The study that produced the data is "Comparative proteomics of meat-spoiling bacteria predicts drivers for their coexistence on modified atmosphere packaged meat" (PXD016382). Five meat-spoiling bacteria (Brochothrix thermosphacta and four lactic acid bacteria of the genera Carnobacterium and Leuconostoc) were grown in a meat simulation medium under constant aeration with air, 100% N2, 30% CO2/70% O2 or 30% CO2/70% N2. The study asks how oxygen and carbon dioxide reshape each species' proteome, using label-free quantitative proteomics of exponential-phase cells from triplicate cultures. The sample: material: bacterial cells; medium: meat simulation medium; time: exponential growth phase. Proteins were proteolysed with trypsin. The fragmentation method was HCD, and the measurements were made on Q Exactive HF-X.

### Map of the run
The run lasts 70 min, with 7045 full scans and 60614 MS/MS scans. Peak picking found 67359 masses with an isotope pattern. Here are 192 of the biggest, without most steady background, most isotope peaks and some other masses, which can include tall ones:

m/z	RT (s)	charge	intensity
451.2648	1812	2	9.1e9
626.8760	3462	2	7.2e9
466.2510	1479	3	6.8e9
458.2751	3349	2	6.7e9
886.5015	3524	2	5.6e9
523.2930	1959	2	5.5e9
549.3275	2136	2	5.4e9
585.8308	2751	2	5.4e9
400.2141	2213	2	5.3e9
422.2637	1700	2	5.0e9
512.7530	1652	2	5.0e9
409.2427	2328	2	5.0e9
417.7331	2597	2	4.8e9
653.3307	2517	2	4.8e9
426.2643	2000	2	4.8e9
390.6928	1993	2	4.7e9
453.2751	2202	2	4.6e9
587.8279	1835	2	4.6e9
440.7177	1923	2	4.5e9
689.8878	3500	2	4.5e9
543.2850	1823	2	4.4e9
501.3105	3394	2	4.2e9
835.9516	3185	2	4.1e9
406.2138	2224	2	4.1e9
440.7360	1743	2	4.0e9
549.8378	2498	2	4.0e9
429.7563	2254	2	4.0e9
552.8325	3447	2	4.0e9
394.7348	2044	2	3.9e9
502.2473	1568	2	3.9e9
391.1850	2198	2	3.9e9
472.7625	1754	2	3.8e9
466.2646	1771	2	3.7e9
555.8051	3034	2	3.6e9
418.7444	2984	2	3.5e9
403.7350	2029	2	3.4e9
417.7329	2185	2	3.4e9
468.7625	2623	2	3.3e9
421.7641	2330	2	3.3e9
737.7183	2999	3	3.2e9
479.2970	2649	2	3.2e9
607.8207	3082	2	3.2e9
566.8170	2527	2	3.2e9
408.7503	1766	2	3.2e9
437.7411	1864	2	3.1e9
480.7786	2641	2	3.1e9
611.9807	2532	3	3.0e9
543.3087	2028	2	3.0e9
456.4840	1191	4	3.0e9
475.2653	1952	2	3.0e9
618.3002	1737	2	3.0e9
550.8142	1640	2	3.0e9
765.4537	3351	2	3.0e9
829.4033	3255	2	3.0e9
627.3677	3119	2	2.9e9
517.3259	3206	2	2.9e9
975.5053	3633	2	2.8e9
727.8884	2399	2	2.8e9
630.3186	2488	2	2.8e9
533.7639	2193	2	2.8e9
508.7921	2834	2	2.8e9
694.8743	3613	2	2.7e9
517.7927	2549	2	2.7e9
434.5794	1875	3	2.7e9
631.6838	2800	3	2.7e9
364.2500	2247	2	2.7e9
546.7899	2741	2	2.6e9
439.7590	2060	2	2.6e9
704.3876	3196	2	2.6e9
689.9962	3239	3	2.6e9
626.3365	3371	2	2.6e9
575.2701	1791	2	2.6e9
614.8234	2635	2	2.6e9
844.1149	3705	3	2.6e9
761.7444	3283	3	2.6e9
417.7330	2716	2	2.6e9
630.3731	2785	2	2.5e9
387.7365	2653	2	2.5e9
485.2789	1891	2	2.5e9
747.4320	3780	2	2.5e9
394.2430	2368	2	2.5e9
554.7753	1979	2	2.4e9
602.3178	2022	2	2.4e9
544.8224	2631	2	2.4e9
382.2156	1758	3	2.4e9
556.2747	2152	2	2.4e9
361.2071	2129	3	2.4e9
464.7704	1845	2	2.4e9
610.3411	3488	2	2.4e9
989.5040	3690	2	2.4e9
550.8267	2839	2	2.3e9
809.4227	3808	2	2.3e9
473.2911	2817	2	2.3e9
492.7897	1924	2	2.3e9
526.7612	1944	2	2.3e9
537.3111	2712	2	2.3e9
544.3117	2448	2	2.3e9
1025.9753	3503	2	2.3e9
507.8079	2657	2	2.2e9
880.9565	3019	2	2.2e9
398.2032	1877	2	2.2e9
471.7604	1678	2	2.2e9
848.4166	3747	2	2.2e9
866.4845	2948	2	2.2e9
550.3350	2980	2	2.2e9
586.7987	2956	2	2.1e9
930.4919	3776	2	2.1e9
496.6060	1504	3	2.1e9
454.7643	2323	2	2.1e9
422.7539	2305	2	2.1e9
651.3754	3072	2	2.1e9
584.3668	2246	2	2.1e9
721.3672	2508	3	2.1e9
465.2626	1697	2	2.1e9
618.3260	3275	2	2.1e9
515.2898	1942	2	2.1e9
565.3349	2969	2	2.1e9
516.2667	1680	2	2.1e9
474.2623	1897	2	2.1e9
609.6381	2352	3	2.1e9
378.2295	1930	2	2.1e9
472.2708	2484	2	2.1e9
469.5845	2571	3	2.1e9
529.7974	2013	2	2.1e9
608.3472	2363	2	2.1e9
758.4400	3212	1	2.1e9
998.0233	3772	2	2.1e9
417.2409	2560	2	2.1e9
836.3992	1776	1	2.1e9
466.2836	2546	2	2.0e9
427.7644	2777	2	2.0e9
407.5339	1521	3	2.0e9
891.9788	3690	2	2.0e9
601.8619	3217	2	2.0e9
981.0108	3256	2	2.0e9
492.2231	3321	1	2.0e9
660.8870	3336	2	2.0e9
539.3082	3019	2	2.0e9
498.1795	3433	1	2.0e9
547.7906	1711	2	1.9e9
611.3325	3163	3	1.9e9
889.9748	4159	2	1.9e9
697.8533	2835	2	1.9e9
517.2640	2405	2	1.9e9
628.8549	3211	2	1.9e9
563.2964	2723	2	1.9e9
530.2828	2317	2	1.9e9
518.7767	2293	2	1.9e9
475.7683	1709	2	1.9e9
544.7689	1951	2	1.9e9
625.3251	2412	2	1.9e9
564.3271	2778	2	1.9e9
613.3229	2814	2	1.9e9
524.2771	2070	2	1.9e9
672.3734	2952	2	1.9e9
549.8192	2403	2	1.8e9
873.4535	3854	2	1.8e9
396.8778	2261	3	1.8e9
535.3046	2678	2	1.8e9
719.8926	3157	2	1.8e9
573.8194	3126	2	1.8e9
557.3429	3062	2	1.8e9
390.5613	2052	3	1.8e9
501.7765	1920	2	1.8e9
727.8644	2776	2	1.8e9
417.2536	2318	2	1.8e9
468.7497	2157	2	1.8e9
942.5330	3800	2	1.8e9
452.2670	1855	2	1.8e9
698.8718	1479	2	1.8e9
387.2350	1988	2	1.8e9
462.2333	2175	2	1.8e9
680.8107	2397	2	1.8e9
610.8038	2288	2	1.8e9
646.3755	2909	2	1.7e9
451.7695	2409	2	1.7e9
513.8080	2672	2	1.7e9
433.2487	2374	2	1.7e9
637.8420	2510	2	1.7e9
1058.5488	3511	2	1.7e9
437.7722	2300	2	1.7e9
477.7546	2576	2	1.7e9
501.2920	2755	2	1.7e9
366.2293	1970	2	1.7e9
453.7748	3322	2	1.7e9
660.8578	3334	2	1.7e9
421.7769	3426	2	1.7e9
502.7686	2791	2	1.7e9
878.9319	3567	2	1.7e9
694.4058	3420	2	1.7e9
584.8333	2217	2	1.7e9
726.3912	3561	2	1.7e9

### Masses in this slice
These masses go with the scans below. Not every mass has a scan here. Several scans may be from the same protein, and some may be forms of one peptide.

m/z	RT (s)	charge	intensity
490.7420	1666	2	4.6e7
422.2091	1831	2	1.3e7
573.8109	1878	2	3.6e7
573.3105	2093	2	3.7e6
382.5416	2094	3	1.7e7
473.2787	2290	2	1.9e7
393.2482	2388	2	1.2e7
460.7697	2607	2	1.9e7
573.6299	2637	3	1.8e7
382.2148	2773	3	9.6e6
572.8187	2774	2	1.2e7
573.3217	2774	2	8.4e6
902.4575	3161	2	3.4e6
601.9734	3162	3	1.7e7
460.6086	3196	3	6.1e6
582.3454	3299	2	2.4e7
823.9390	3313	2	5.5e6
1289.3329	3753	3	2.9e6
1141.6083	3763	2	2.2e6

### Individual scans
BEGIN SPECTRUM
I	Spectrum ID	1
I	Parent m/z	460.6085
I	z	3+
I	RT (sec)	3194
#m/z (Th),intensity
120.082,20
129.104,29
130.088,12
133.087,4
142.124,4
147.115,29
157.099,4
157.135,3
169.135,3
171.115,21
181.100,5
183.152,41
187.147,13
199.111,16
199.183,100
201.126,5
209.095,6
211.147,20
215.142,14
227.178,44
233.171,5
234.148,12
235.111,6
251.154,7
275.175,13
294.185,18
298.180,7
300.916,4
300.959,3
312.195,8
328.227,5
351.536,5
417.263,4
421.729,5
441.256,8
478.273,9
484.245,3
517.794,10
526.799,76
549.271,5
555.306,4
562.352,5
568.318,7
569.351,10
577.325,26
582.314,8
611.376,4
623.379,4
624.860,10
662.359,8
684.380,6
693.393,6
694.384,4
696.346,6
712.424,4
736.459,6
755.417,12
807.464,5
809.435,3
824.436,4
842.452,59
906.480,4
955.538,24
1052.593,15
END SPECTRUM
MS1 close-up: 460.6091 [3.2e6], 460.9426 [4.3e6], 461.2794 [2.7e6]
Match: ILTPLSADKFFK, near certain
Protein: DnaD domain protein (C122C_0933, A0A9Q3SXM9)
Fragment annotation:
ion	m/z
immonium F	120.082
y1-H2O	129.104
y1-NH3	130.088
y1	147.115
int(TP-CO)	171.115
int(TP-H2O)	181.100
int(PL-CO)	183.152
int(LT-CO)	187.147
int(TP)	199.111
a2	199.183
int(LS)	201.126
int(PL)	211.147
int(LT)	215.142
b2	227.178
y2	294.185
int(PLS)	298.180
int(LTP)	312.195
b3	328.227
y9(3+)	351.536
y7(2+)	421.729
y3	441.256
y8(2+)	478.273
int(PLSAD)	484.245
y9-H2O(2+)	517.794
y9(2+)	526.799
y10-H2O(2+)	568.318
y4	569.351
y10(2+)	577.325
y11-H2O(2+)	624.860
y5	684.380
y6	755.417
y7-H2O	824.436
y7	842.452
y8	955.538
y9	1052.593

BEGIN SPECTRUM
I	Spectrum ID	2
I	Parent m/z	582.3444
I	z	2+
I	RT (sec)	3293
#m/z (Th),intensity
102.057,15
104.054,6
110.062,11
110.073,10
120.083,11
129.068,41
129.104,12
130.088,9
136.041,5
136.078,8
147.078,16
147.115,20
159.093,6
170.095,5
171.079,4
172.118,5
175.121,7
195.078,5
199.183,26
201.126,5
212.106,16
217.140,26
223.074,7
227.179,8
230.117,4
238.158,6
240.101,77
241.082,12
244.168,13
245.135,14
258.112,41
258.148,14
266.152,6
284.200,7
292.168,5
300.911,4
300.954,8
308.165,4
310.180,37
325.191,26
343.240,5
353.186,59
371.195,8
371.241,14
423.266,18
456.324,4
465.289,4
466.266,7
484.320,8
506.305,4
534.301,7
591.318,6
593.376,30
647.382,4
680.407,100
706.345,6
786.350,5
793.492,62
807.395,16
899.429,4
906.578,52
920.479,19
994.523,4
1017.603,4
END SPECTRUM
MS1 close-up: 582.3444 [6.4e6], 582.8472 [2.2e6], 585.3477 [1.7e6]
Match: EQLLSGLLYK, near certain
Protein: DnaD domain protein (C122C_0933, A0A9Q3SXM9)
Fragment annotation:
ion	m/z
a1	102.057
y1-H2O	129.104
y1-NH3	130.088
immonium Y	136.078
y1	147.115
int(LL-CO)	199.183
int(LS)	201.126
int(LL)	227.179
a2	230.117
b2-H2O	240.101
b2-NH3	241.082
b2	258.112
int(LSG)	258.148
int(GLL)	284.200
y2-H2O	292.168
y2	310.180
b3-H2O	353.186
b3	371.195
y3	423.266
y5	593.376
y6	680.407
y7	793.492
y8	906.578
y9-NH3	1017.603

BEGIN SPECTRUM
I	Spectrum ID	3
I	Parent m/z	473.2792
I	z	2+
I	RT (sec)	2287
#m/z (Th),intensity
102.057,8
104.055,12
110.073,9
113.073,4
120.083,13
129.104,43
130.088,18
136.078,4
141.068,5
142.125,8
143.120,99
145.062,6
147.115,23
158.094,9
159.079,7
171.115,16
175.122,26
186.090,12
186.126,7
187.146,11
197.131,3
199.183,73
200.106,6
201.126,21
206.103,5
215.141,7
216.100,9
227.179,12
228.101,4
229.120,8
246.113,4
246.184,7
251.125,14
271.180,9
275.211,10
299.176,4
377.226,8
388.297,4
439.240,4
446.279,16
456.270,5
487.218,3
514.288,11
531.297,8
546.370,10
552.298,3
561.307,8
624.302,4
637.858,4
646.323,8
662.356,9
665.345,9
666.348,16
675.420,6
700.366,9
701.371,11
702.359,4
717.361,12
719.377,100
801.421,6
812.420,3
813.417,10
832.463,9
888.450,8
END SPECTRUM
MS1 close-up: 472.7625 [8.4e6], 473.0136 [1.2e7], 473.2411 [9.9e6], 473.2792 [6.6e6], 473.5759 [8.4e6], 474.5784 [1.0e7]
Match: LIGTDISAR, near certain
Protein: DnaD domain protein (C122C_0933, A0A9Q3SXM9)
Fragment annotation:
ion	m/z
y1-NH3	158.094
y1	175.122
a2	199.183
b2	227.179
y4	446.279
y5	561.307
y6	662.356
y7-H2O	701.371
y7	719.377
y8	832.463
Likely co-fragmented peptide: GISGTNSTWHMVK/3 at m/z 473.24, with y1 147.115, b2 171.115, y2 246.184, y3 377.226, y4 514.288, y5 700.366, y6 801.421, y7 888.450

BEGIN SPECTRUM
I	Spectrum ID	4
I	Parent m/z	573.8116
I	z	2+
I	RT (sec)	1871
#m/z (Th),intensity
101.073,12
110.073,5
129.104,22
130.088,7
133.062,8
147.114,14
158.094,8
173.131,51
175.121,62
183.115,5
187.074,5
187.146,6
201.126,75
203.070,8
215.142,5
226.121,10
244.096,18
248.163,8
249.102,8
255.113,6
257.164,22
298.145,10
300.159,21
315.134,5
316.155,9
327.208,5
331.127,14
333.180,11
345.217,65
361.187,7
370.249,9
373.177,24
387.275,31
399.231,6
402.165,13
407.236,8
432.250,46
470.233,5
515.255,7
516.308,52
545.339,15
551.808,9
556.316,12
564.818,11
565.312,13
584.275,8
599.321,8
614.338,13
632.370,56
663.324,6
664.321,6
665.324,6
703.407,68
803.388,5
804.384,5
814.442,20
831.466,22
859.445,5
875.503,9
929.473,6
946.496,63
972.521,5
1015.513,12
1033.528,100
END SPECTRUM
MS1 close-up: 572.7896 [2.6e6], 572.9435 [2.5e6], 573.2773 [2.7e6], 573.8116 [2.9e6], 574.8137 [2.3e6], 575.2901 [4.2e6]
Match: ISDQASLSPTK, near certain
Protein: Uncharacterized protein (C122C_1845, A0A9Q3SYF6)
Fragment annotation:
ion	m/z
immonium Q	101.073
y1-H2O	129.104
y1-NH3	130.088
y1	147.114
a2	173.131
b2-H2O	183.115
b2	201.126
int(SD)	203.070
int(DQ)	244.096
y2	248.163
b3-H2O	298.145
int(DQA)	315.134
b3	316.155
y3-H2O	327.208
int(SDQ)	331.127
y3	345.217
int(LSPT)	399.231
int(SDQA)	402.165
y8-H2O(2+)	407.236
y4	432.250
b5	515.255
y5	545.339
b6-H2O	584.275
y6	632.370
y7	703.407
y8-NH3	814.442
y8	831.466
y9-NH3	929.473
y9	946.496
y10-H2O	1015.513
y10	1033.528

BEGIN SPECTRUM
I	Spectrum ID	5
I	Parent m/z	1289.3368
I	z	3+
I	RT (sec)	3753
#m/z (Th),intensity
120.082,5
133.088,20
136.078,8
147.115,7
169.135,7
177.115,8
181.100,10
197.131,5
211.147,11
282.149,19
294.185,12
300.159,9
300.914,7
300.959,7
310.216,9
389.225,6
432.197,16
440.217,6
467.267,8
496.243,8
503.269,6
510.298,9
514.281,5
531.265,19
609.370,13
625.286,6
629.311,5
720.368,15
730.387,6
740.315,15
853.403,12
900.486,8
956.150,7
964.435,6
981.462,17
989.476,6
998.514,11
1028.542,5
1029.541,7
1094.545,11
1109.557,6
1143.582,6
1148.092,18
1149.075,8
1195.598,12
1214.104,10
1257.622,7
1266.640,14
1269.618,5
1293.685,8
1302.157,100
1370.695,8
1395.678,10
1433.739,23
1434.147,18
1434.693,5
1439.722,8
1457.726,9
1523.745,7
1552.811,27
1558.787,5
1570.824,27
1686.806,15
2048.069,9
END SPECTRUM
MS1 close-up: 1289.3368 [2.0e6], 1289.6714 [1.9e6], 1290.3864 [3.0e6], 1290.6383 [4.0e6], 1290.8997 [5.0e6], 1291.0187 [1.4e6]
Match: FLQVFQHQNDLSIPTTPLVYQEATLQIDESDFK as its M+1 isotope, near certain
Protein: DnaD domain protein (C122C_0933, A0A9Q3SXM9)
Fragment annotation:
ion	m/z
immonium F	120.082
immonium Y	136.078
y1	147.115
int(IP)	211.147
int(PTT-H2O)	282.149
y2	294.185
int(PTT)	300.159
int(PLV)	310.216
b3	389.225
y4	496.243
int(QVFQ)	503.269
int(PTTPL)	510.298
int(PTTPLV)	609.370
y5	625.286
b10(2+)	629.311
b12-H2O(2+)	720.368
int(PLVYQE)	730.387
y6	740.315
y7	853.403
b7	900.486
y8-NH3	964.435
y8	981.462
y17(2+)	998.514
b8	1028.542
b8 iso1	1029.541
y9	1094.545
y20(2+)	1148.092
y10	1195.598
b10	1257.622
y11	1266.640
b11	1370.695
y12	1395.678
b25-H2O(2+)	1433.739
b12-H2O	1439.722
b12	1457.726
y13	1523.745
b13-H2O	1552.811
b13	1570.824
y14	1686.806

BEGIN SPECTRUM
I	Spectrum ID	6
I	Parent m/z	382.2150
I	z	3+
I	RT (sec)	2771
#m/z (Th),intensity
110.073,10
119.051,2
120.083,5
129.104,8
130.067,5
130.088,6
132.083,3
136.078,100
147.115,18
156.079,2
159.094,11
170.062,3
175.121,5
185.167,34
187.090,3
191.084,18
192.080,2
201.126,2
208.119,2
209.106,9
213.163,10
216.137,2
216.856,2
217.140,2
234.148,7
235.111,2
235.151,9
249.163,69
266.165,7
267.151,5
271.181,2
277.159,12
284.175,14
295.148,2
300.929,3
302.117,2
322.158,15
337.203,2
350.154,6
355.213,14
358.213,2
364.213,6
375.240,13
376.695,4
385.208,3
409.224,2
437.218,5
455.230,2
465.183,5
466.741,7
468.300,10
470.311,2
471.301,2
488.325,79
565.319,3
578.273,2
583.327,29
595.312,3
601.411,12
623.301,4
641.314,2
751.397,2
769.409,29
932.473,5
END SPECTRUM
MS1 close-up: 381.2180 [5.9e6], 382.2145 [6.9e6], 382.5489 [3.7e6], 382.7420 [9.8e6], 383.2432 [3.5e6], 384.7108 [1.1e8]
Match: VLYWDIAHK, near certain
Protein: Uncharacterized protein (C122C_1845, A0A9Q3SYF6)
Fragment annotation:
ion	m/z
immonium H	110.073
y1-H2O	129.104
y1-NH3	130.088
immonium Y	136.078
y1	147.115
immonium W	159.094
a2	185.167
int(AH)	209.106
b2	213.163
int(LY-CO)	249.163
y2-H2O	266.165
y2-NH3	267.151
int(LY)	277.159
y2	284.175
int(WD)	302.117
int(YW-CO)	322.158
y3-H2O	337.203
int(YW)	350.154
y3	355.213
b3-H2O	358.213
y6-NH3(2+)	376.695
y6(2+)	385.208
int(DIAH)	437.218
int(YWD)	465.183
y7(2+)	466.741
y4	468.300
y5-H2O	565.319
int(LYWD)	578.273
y5	583.327
y6-H2O	751.397
y6	769.409
y7	932.473

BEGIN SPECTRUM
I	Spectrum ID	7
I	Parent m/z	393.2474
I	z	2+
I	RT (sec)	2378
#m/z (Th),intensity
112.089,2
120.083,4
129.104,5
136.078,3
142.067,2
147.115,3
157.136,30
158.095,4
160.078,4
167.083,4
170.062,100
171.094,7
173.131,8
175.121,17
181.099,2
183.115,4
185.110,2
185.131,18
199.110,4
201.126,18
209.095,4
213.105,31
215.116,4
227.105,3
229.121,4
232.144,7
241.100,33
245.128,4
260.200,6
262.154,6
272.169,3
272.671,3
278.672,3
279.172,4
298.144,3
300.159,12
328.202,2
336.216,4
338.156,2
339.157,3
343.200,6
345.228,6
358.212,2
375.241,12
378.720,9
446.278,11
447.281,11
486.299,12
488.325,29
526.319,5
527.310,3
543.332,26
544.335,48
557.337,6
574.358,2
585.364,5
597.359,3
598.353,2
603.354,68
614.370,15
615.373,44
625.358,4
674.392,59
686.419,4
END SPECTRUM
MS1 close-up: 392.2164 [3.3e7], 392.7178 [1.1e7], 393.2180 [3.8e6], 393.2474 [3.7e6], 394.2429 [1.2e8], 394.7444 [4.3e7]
Match: VTVPEIK, very likely
Protein: DnaD domain protein (C122C_0933, A0A9Q3SXM9)
Fragment annotation:
ion	m/z
y1-H2O	129.104
y1	147.115
a2	173.131
b2-H2O	183.115
b2	201.126
y2	260.200
y4	486.299
y5	585.364
y6	686.419
Likely co-fragmented peptide: IADLISR/2 at m/z 394.24, with y1 175.121, b2 185.131, y2 262.154, b3 300.159, y3 375.241, y4 488.325, y5 603.354, y6 674.392

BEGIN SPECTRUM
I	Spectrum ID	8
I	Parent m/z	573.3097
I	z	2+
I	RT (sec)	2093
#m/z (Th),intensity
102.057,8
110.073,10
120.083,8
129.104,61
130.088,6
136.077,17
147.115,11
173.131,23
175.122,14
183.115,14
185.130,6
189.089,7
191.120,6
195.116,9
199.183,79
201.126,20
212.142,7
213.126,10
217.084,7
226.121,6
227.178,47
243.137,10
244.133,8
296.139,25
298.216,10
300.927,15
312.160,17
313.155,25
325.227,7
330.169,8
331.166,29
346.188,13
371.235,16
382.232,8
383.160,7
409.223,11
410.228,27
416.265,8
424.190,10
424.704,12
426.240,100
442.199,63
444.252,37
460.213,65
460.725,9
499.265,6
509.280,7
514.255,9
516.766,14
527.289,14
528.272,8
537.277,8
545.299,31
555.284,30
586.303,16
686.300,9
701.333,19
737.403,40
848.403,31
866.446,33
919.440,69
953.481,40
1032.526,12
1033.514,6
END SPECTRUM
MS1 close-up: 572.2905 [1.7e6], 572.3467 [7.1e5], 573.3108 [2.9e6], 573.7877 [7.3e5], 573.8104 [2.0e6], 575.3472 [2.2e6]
Match: ILAFDSHQSK, near certain
Protein: Uncharacterized protein (C122C_1845, A0A9Q3SYF6)
Fragment annotation:
ion	m/z
immonium H	110.073
immonium F	120.083
y1-H2O	129.104
y1-NH3	130.088
y1	147.115
a2	199.183
b2	227.178
b3	298.216
y7(2+)	424.704
y4	499.265
y9(2+)	516.766
y5	586.303
y6	701.333
y7	848.403
y8	919.440
y9	1032.526

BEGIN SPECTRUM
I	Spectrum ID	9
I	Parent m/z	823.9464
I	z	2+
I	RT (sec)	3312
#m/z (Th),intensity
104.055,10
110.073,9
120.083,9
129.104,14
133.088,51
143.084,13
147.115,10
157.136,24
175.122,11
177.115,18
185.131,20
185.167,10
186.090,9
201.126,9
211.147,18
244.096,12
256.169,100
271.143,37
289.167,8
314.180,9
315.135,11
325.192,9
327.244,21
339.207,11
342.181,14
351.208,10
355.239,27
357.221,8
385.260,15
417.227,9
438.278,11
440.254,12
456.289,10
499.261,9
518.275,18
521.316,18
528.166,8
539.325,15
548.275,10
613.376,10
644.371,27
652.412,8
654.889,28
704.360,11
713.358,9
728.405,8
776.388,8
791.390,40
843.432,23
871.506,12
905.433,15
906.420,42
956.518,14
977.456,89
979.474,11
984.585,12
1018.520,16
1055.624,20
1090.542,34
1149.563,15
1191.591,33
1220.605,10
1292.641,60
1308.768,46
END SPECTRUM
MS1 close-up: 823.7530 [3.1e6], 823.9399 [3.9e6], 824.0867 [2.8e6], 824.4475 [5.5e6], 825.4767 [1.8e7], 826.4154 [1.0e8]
Match: AALVTTIADSWTQNR, very likely
Protein: DnaD domain protein (C122C_0933, A0A9Q3SXM9)
Fragment annotation:
ion	m/z
b2	143.084
int(AL-CO)	157.136
y1	175.122
int(AL)	185.131
int(VT)	201.126
b3	256.169
y2	289.167
a4	327.244
b4	355.239
y3	417.227
b5-H2O	438.278
b5	456.289
y4	518.275
b6-H2O	539.325
b7-H2O	652.412
y5	704.360
y6	791.390
y7	906.420
y8	977.456
y9	1090.542
y10	1191.591
y11	1292.641

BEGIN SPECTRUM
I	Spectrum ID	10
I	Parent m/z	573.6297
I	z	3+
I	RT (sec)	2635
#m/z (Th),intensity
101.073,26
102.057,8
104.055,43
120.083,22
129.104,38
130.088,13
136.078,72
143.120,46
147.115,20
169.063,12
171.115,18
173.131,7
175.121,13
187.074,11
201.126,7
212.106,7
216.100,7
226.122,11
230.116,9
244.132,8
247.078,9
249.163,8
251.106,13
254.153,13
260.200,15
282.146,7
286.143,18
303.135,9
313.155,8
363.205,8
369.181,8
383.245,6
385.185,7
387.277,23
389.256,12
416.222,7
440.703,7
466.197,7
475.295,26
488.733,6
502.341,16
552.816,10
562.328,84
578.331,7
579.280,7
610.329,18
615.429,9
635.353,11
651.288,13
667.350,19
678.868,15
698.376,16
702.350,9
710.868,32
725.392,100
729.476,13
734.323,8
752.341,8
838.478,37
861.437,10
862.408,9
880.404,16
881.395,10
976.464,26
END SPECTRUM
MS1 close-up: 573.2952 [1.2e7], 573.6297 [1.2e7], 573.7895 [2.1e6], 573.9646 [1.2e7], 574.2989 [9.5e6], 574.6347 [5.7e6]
Match: MDKFETQLYSSQLK as its M+1 isotope, near certain
Protein: Uncharacterized protein (C122C_1845, A0A9Q3SYF6)
Fragment annotation:
ion	m/z
immonium Q	101.073
immonium E	102.057
immonium M	104.055
immonium F	120.083
y1-H2O	129.104
y1-NH3	130.088
immonium Y	136.078
y1	147.115
int(TQ-H2O)	212.106
int(SQ)	216.100
int(TQ)	230.116
int(DK)	244.132
b2	247.078
int(YS)	251.106
y2	260.200
int(SSQ)	303.135
y6(2+)	363.205
int(SSQL)	416.222
b7(2+)	440.703
int(YSSQ)	466.197
y4	475.295
b8-NH3(2+)	488.733
y5	562.328
b5	651.288
y6	725.392
b6-H2O	734.323
b6	752.341
y7	838.478
b7	880.404
b8-NH3	976.464

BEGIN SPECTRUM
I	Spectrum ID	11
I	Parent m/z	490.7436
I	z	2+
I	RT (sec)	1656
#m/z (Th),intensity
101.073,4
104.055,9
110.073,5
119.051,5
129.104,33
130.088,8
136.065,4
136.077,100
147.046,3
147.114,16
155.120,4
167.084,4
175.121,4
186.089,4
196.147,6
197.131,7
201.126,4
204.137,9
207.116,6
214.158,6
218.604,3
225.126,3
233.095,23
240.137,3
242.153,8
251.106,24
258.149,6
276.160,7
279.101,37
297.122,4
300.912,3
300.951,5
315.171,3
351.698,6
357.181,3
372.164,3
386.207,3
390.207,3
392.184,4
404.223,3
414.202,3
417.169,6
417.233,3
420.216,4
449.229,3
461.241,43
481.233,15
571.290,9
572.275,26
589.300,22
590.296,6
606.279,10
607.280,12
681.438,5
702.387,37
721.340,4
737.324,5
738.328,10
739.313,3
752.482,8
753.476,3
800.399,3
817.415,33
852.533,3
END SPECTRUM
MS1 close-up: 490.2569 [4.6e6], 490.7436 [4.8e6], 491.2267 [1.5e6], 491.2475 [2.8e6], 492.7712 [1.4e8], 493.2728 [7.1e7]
Match: YDIQGQEK, near certain
Protein: DnaD domain protein (C122C_0933, A0A9Q3SXM9)
Fragment annotation:
ion	m/z
immonium Q	101.073
y1-H2O	129.104
y1-NH3	130.088
immonium Y	136.077
y1	147.114
int(QG)	186.089
int(IQ-CO)	214.158
int(IQ)	242.153
a2	251.106
y2-H2O	258.149
y2	276.160
b2	279.101
y6(2+)	351.698
int(DIQ)	357.181
y3-H2O	386.207
b3	392.184
y3	404.223
int(DIQG)	414.202
y4	461.241
y5-H2O	571.290
y5-NH3	572.275
y5	589.300
y6	702.387
y7	817.415

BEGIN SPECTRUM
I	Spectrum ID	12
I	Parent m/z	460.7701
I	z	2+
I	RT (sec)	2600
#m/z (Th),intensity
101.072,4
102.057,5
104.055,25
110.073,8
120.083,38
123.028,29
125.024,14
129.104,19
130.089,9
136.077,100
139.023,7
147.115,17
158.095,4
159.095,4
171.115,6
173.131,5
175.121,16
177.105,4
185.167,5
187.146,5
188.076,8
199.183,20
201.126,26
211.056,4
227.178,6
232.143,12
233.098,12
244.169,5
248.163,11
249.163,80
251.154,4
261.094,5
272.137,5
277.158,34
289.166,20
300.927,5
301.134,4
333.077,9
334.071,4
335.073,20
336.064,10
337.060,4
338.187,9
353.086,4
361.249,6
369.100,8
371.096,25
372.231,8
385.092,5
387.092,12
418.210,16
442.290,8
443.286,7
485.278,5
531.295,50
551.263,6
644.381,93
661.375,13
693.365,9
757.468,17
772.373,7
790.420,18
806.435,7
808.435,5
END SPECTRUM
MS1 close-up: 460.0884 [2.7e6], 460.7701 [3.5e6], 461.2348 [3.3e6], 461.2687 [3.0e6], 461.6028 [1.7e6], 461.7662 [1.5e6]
Match: YLILENR, near certain
Protein: DnaD domain protein (C122C_0933, A0A9Q3SXM9)
Fragment annotation:
ion	m/z
immonium E	102.057
immonium Y	136.077
y1-NH3	158.095
y1	175.121
int(LI-CO)	199.183
int(LI)	227.178
a2	249.163
y2-NH3	272.137
b2	277.158
y2	289.166
b3-H2O	372.231
y3	418.210
y4	531.295
y5	644.381
y6	757.468

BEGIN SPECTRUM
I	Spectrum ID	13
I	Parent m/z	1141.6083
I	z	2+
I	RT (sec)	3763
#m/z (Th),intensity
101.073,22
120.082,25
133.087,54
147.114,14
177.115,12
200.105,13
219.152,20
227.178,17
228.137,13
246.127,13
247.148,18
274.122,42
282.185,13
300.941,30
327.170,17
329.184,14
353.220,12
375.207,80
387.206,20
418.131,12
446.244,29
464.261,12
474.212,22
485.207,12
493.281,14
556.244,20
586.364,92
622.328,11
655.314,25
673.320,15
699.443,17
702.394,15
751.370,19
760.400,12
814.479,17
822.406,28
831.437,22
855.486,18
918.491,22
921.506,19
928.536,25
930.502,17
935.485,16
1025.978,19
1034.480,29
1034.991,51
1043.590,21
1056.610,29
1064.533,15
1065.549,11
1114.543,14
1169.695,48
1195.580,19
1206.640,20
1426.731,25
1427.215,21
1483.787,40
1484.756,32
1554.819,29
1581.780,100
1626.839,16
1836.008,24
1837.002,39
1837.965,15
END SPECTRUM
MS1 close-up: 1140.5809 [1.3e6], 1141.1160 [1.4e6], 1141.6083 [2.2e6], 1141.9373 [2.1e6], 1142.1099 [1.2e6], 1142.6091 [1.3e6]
Match: FVQAPLAAGGYYLVETAQNLR as its M+1 isotope, very likely
Protein: Uncharacterized protein (C122C_1845, A0A9Q3SYF6)
Fragment annotation:
ion	m/z
immonium Q	101.073
immonium F	120.082
int(AAG)	200.105
a2	219.152
b2	247.148
int(APL)	282.185
int(APLA)	353.220
b3	375.207
b4	446.244
y6	702.394
y7	831.437
b9	855.486
y17(2+)	918.491
y8	930.502
y9	1043.590
y10	1206.640
y12	1426.731
y13	1483.787
y14	1554.819
y17	1836.008
y17 iso1	1837.002

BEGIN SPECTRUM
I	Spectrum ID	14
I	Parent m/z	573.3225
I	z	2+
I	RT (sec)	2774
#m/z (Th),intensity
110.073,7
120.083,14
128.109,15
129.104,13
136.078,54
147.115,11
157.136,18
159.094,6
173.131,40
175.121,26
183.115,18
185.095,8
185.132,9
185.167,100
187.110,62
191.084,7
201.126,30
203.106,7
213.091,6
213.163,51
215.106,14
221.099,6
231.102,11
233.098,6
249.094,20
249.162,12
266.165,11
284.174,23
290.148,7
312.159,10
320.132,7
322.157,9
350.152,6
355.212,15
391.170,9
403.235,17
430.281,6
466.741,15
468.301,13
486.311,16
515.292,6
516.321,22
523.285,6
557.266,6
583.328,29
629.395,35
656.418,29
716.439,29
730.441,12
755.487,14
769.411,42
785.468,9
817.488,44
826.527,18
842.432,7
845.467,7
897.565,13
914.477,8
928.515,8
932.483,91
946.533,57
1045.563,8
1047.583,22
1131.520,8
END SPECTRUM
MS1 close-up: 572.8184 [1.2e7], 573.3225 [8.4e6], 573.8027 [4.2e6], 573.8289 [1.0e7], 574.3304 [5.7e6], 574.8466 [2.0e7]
Match: VLYWDIAHK as its M+1 isotope, near certain
Protein: Uncharacterized protein (C122C_1845, A0A9Q3SYF6)
Fragment annotation:
ion	m/z
immonium H	110.073
y1-H2O	129.104
immonium Y	136.078
y1	147.115
immonium W	159.094
a2	185.167
b2	213.163
y2-H2O	266.165
y2	284.174
y3	355.212
y7(2+)	466.741
y4	468.301
y8(2+)	523.285
y5	583.328
y6	769.411
y7	932.483
y8	1045.563

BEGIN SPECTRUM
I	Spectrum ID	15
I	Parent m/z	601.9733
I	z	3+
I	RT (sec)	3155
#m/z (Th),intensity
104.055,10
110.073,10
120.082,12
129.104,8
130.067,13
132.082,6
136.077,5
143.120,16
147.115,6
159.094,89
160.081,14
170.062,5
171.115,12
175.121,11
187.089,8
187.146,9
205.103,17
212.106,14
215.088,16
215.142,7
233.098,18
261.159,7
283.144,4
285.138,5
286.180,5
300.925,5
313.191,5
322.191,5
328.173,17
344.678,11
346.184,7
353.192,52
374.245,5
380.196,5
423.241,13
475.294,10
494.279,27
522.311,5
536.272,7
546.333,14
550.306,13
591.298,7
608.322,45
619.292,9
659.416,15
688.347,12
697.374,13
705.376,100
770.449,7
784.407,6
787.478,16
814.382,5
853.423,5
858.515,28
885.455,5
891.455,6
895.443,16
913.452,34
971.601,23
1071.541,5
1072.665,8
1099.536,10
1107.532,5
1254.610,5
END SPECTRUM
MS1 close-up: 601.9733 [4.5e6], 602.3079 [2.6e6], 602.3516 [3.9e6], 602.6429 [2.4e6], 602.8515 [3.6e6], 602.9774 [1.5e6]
Match: VAELHFSEWPNATFR, near certain
Protein: Uncharacterized protein (C122C_1845, A0A9Q3SYF6)
Fragment annotation:
ion	m/z
immonium H	110.073
immonium F	120.082
a2	143.120
immonium W	159.094
b2	171.115
y1	175.121
int(PN)	212.106
int(PNA)	283.144
int(HF)	285.138
y2	322.191
y6-NH3(2+)	344.678
y6(2+)	353.192
int(ELH)	380.196
y3	423.241
y4	494.279
a5	522.311
b5	550.306
y5-NH3	591.298
y5	608.322
y10-NH3(2+)	619.292
y6-NH3	688.347
b6	697.374
y6	705.376
b7	784.407
a8	885.455
y7	891.455
b8-H2O	895.443
b8	913.452
a9	1071.541
b9	1099.536
y9	1107.532
y10	1254.610
Likely co-fragmented peptide: MTLAQLATLNK/2 at m/z 602.35, with y1 147.115, b2 233.098, y2 261.159, b3 346.184, y3 374.245, y4 475.294, y5 546.333, y6 659.416, y7 787.478, y8 858.515, y9 971.601

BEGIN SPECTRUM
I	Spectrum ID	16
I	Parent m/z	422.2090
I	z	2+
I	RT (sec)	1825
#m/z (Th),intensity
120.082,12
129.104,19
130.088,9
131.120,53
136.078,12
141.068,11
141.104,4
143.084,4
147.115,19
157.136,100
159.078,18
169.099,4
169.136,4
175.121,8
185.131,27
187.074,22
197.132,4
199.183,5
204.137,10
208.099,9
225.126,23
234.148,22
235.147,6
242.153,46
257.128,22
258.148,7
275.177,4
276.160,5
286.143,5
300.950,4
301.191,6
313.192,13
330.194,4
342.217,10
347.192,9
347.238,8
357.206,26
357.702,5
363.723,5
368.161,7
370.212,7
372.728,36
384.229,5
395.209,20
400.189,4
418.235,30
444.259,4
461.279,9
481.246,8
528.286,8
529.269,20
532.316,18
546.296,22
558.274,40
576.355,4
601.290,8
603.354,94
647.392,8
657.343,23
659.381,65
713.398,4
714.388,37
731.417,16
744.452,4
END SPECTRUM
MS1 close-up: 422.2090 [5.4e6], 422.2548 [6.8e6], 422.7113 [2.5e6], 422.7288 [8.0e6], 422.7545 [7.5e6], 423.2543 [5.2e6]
Match: GEVYGYR, very likely
Protein: DnaD domain protein (C122C_0933, A0A9Q3SXM9)
Fragment annotation:
ion	m/z
immonium Y	136.078
a2	159.078
y1	175.121
b2	187.074
a3	258.148
b3	286.143
y3	395.209
y4	558.274
y5	657.343
Likely co-fragmented peptide: VPAFKPGK/2 at m/z 422.26, with y1 147.115, b2 197.132, y2 204.137, y3 301.191, y5 576.355, y6 647.392, y7 744.452

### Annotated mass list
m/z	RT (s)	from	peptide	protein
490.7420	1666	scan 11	YDIQGQEK	DnaD domain protein (A0A9Q3SXM9)
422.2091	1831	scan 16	GEVYGYR	DnaD domain protein (A0A9Q3SXM9)
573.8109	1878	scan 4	ISDQASLSPTK	Uncharacterized protein (A0A9Q3SYF6)
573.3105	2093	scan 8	ILAFDSHQSK	Uncharacterized protein (A0A9Q3SYF6)
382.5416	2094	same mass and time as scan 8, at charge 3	ILAFDSHQSK	Uncharacterized protein (A0A9Q3SYF6)
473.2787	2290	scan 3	LIGTDISAR	DnaD domain protein (A0A9Q3SXM9)
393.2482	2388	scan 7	VTVPEIK	DnaD domain protein (A0A9Q3SXM9)
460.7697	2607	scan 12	YLILENR	DnaD domain protein (A0A9Q3SXM9)
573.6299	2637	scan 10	MDKFETQLYSSQLK as its M+1 isotope	Uncharacterized protein (A0A9Q3SYF6)
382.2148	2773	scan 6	VLYWDIAHK	Uncharacterized protein (A0A9Q3SYF6)
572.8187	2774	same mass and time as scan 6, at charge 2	VLYWDIAHK	Uncharacterized protein (A0A9Q3SYF6)
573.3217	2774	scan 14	VLYWDIAHK as its M+1 isotope	Uncharacterized protein (A0A9Q3SYF6)
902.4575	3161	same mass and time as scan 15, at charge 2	VAELHFSEWPNATFR	Uncharacterized protein (A0A9Q3SYF6)
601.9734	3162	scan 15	VAELHFSEWPNATFR	Uncharacterized protein (A0A9Q3SYF6)
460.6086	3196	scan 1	ILTPLSADKFFK	DnaD domain protein (A0A9Q3SXM9)
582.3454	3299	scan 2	EQLLSGLLYK	DnaD domain protein (A0A9Q3SXM9)
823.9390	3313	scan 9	AALVTTIADSWTQNR	DnaD domain protein (A0A9Q3SXM9)
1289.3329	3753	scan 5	FLQVFQHQNDLSIPTTPLVYQEATLQIDESDFK as its M+1 isotope	DnaD domain protein (A0A9Q3SXM9)
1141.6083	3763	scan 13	FVQAPLAAGGYYLVETAQNLR as its M+1 isotope	Uncharacterized protein (A0A9Q3SYF6)

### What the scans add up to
- Scans 1, 2, 3, 5, 7, 9, 11, 12 and 16: 9 peptides of DnaD domain protein (C122C_0933, A0A9Q3SXM9). These scans cover residues 104-132, 139-195, 277-283 and 355-369 of its 445 residues.
- Scans 4, 6, 8, 10, 13, 14 and 15: 6 peptides of Uncharacterized protein (C122C_1845, A0A9Q3SYF6). These scans cover residues 1-14, 46-55, 78-88 and 97-141 of its 305 residues.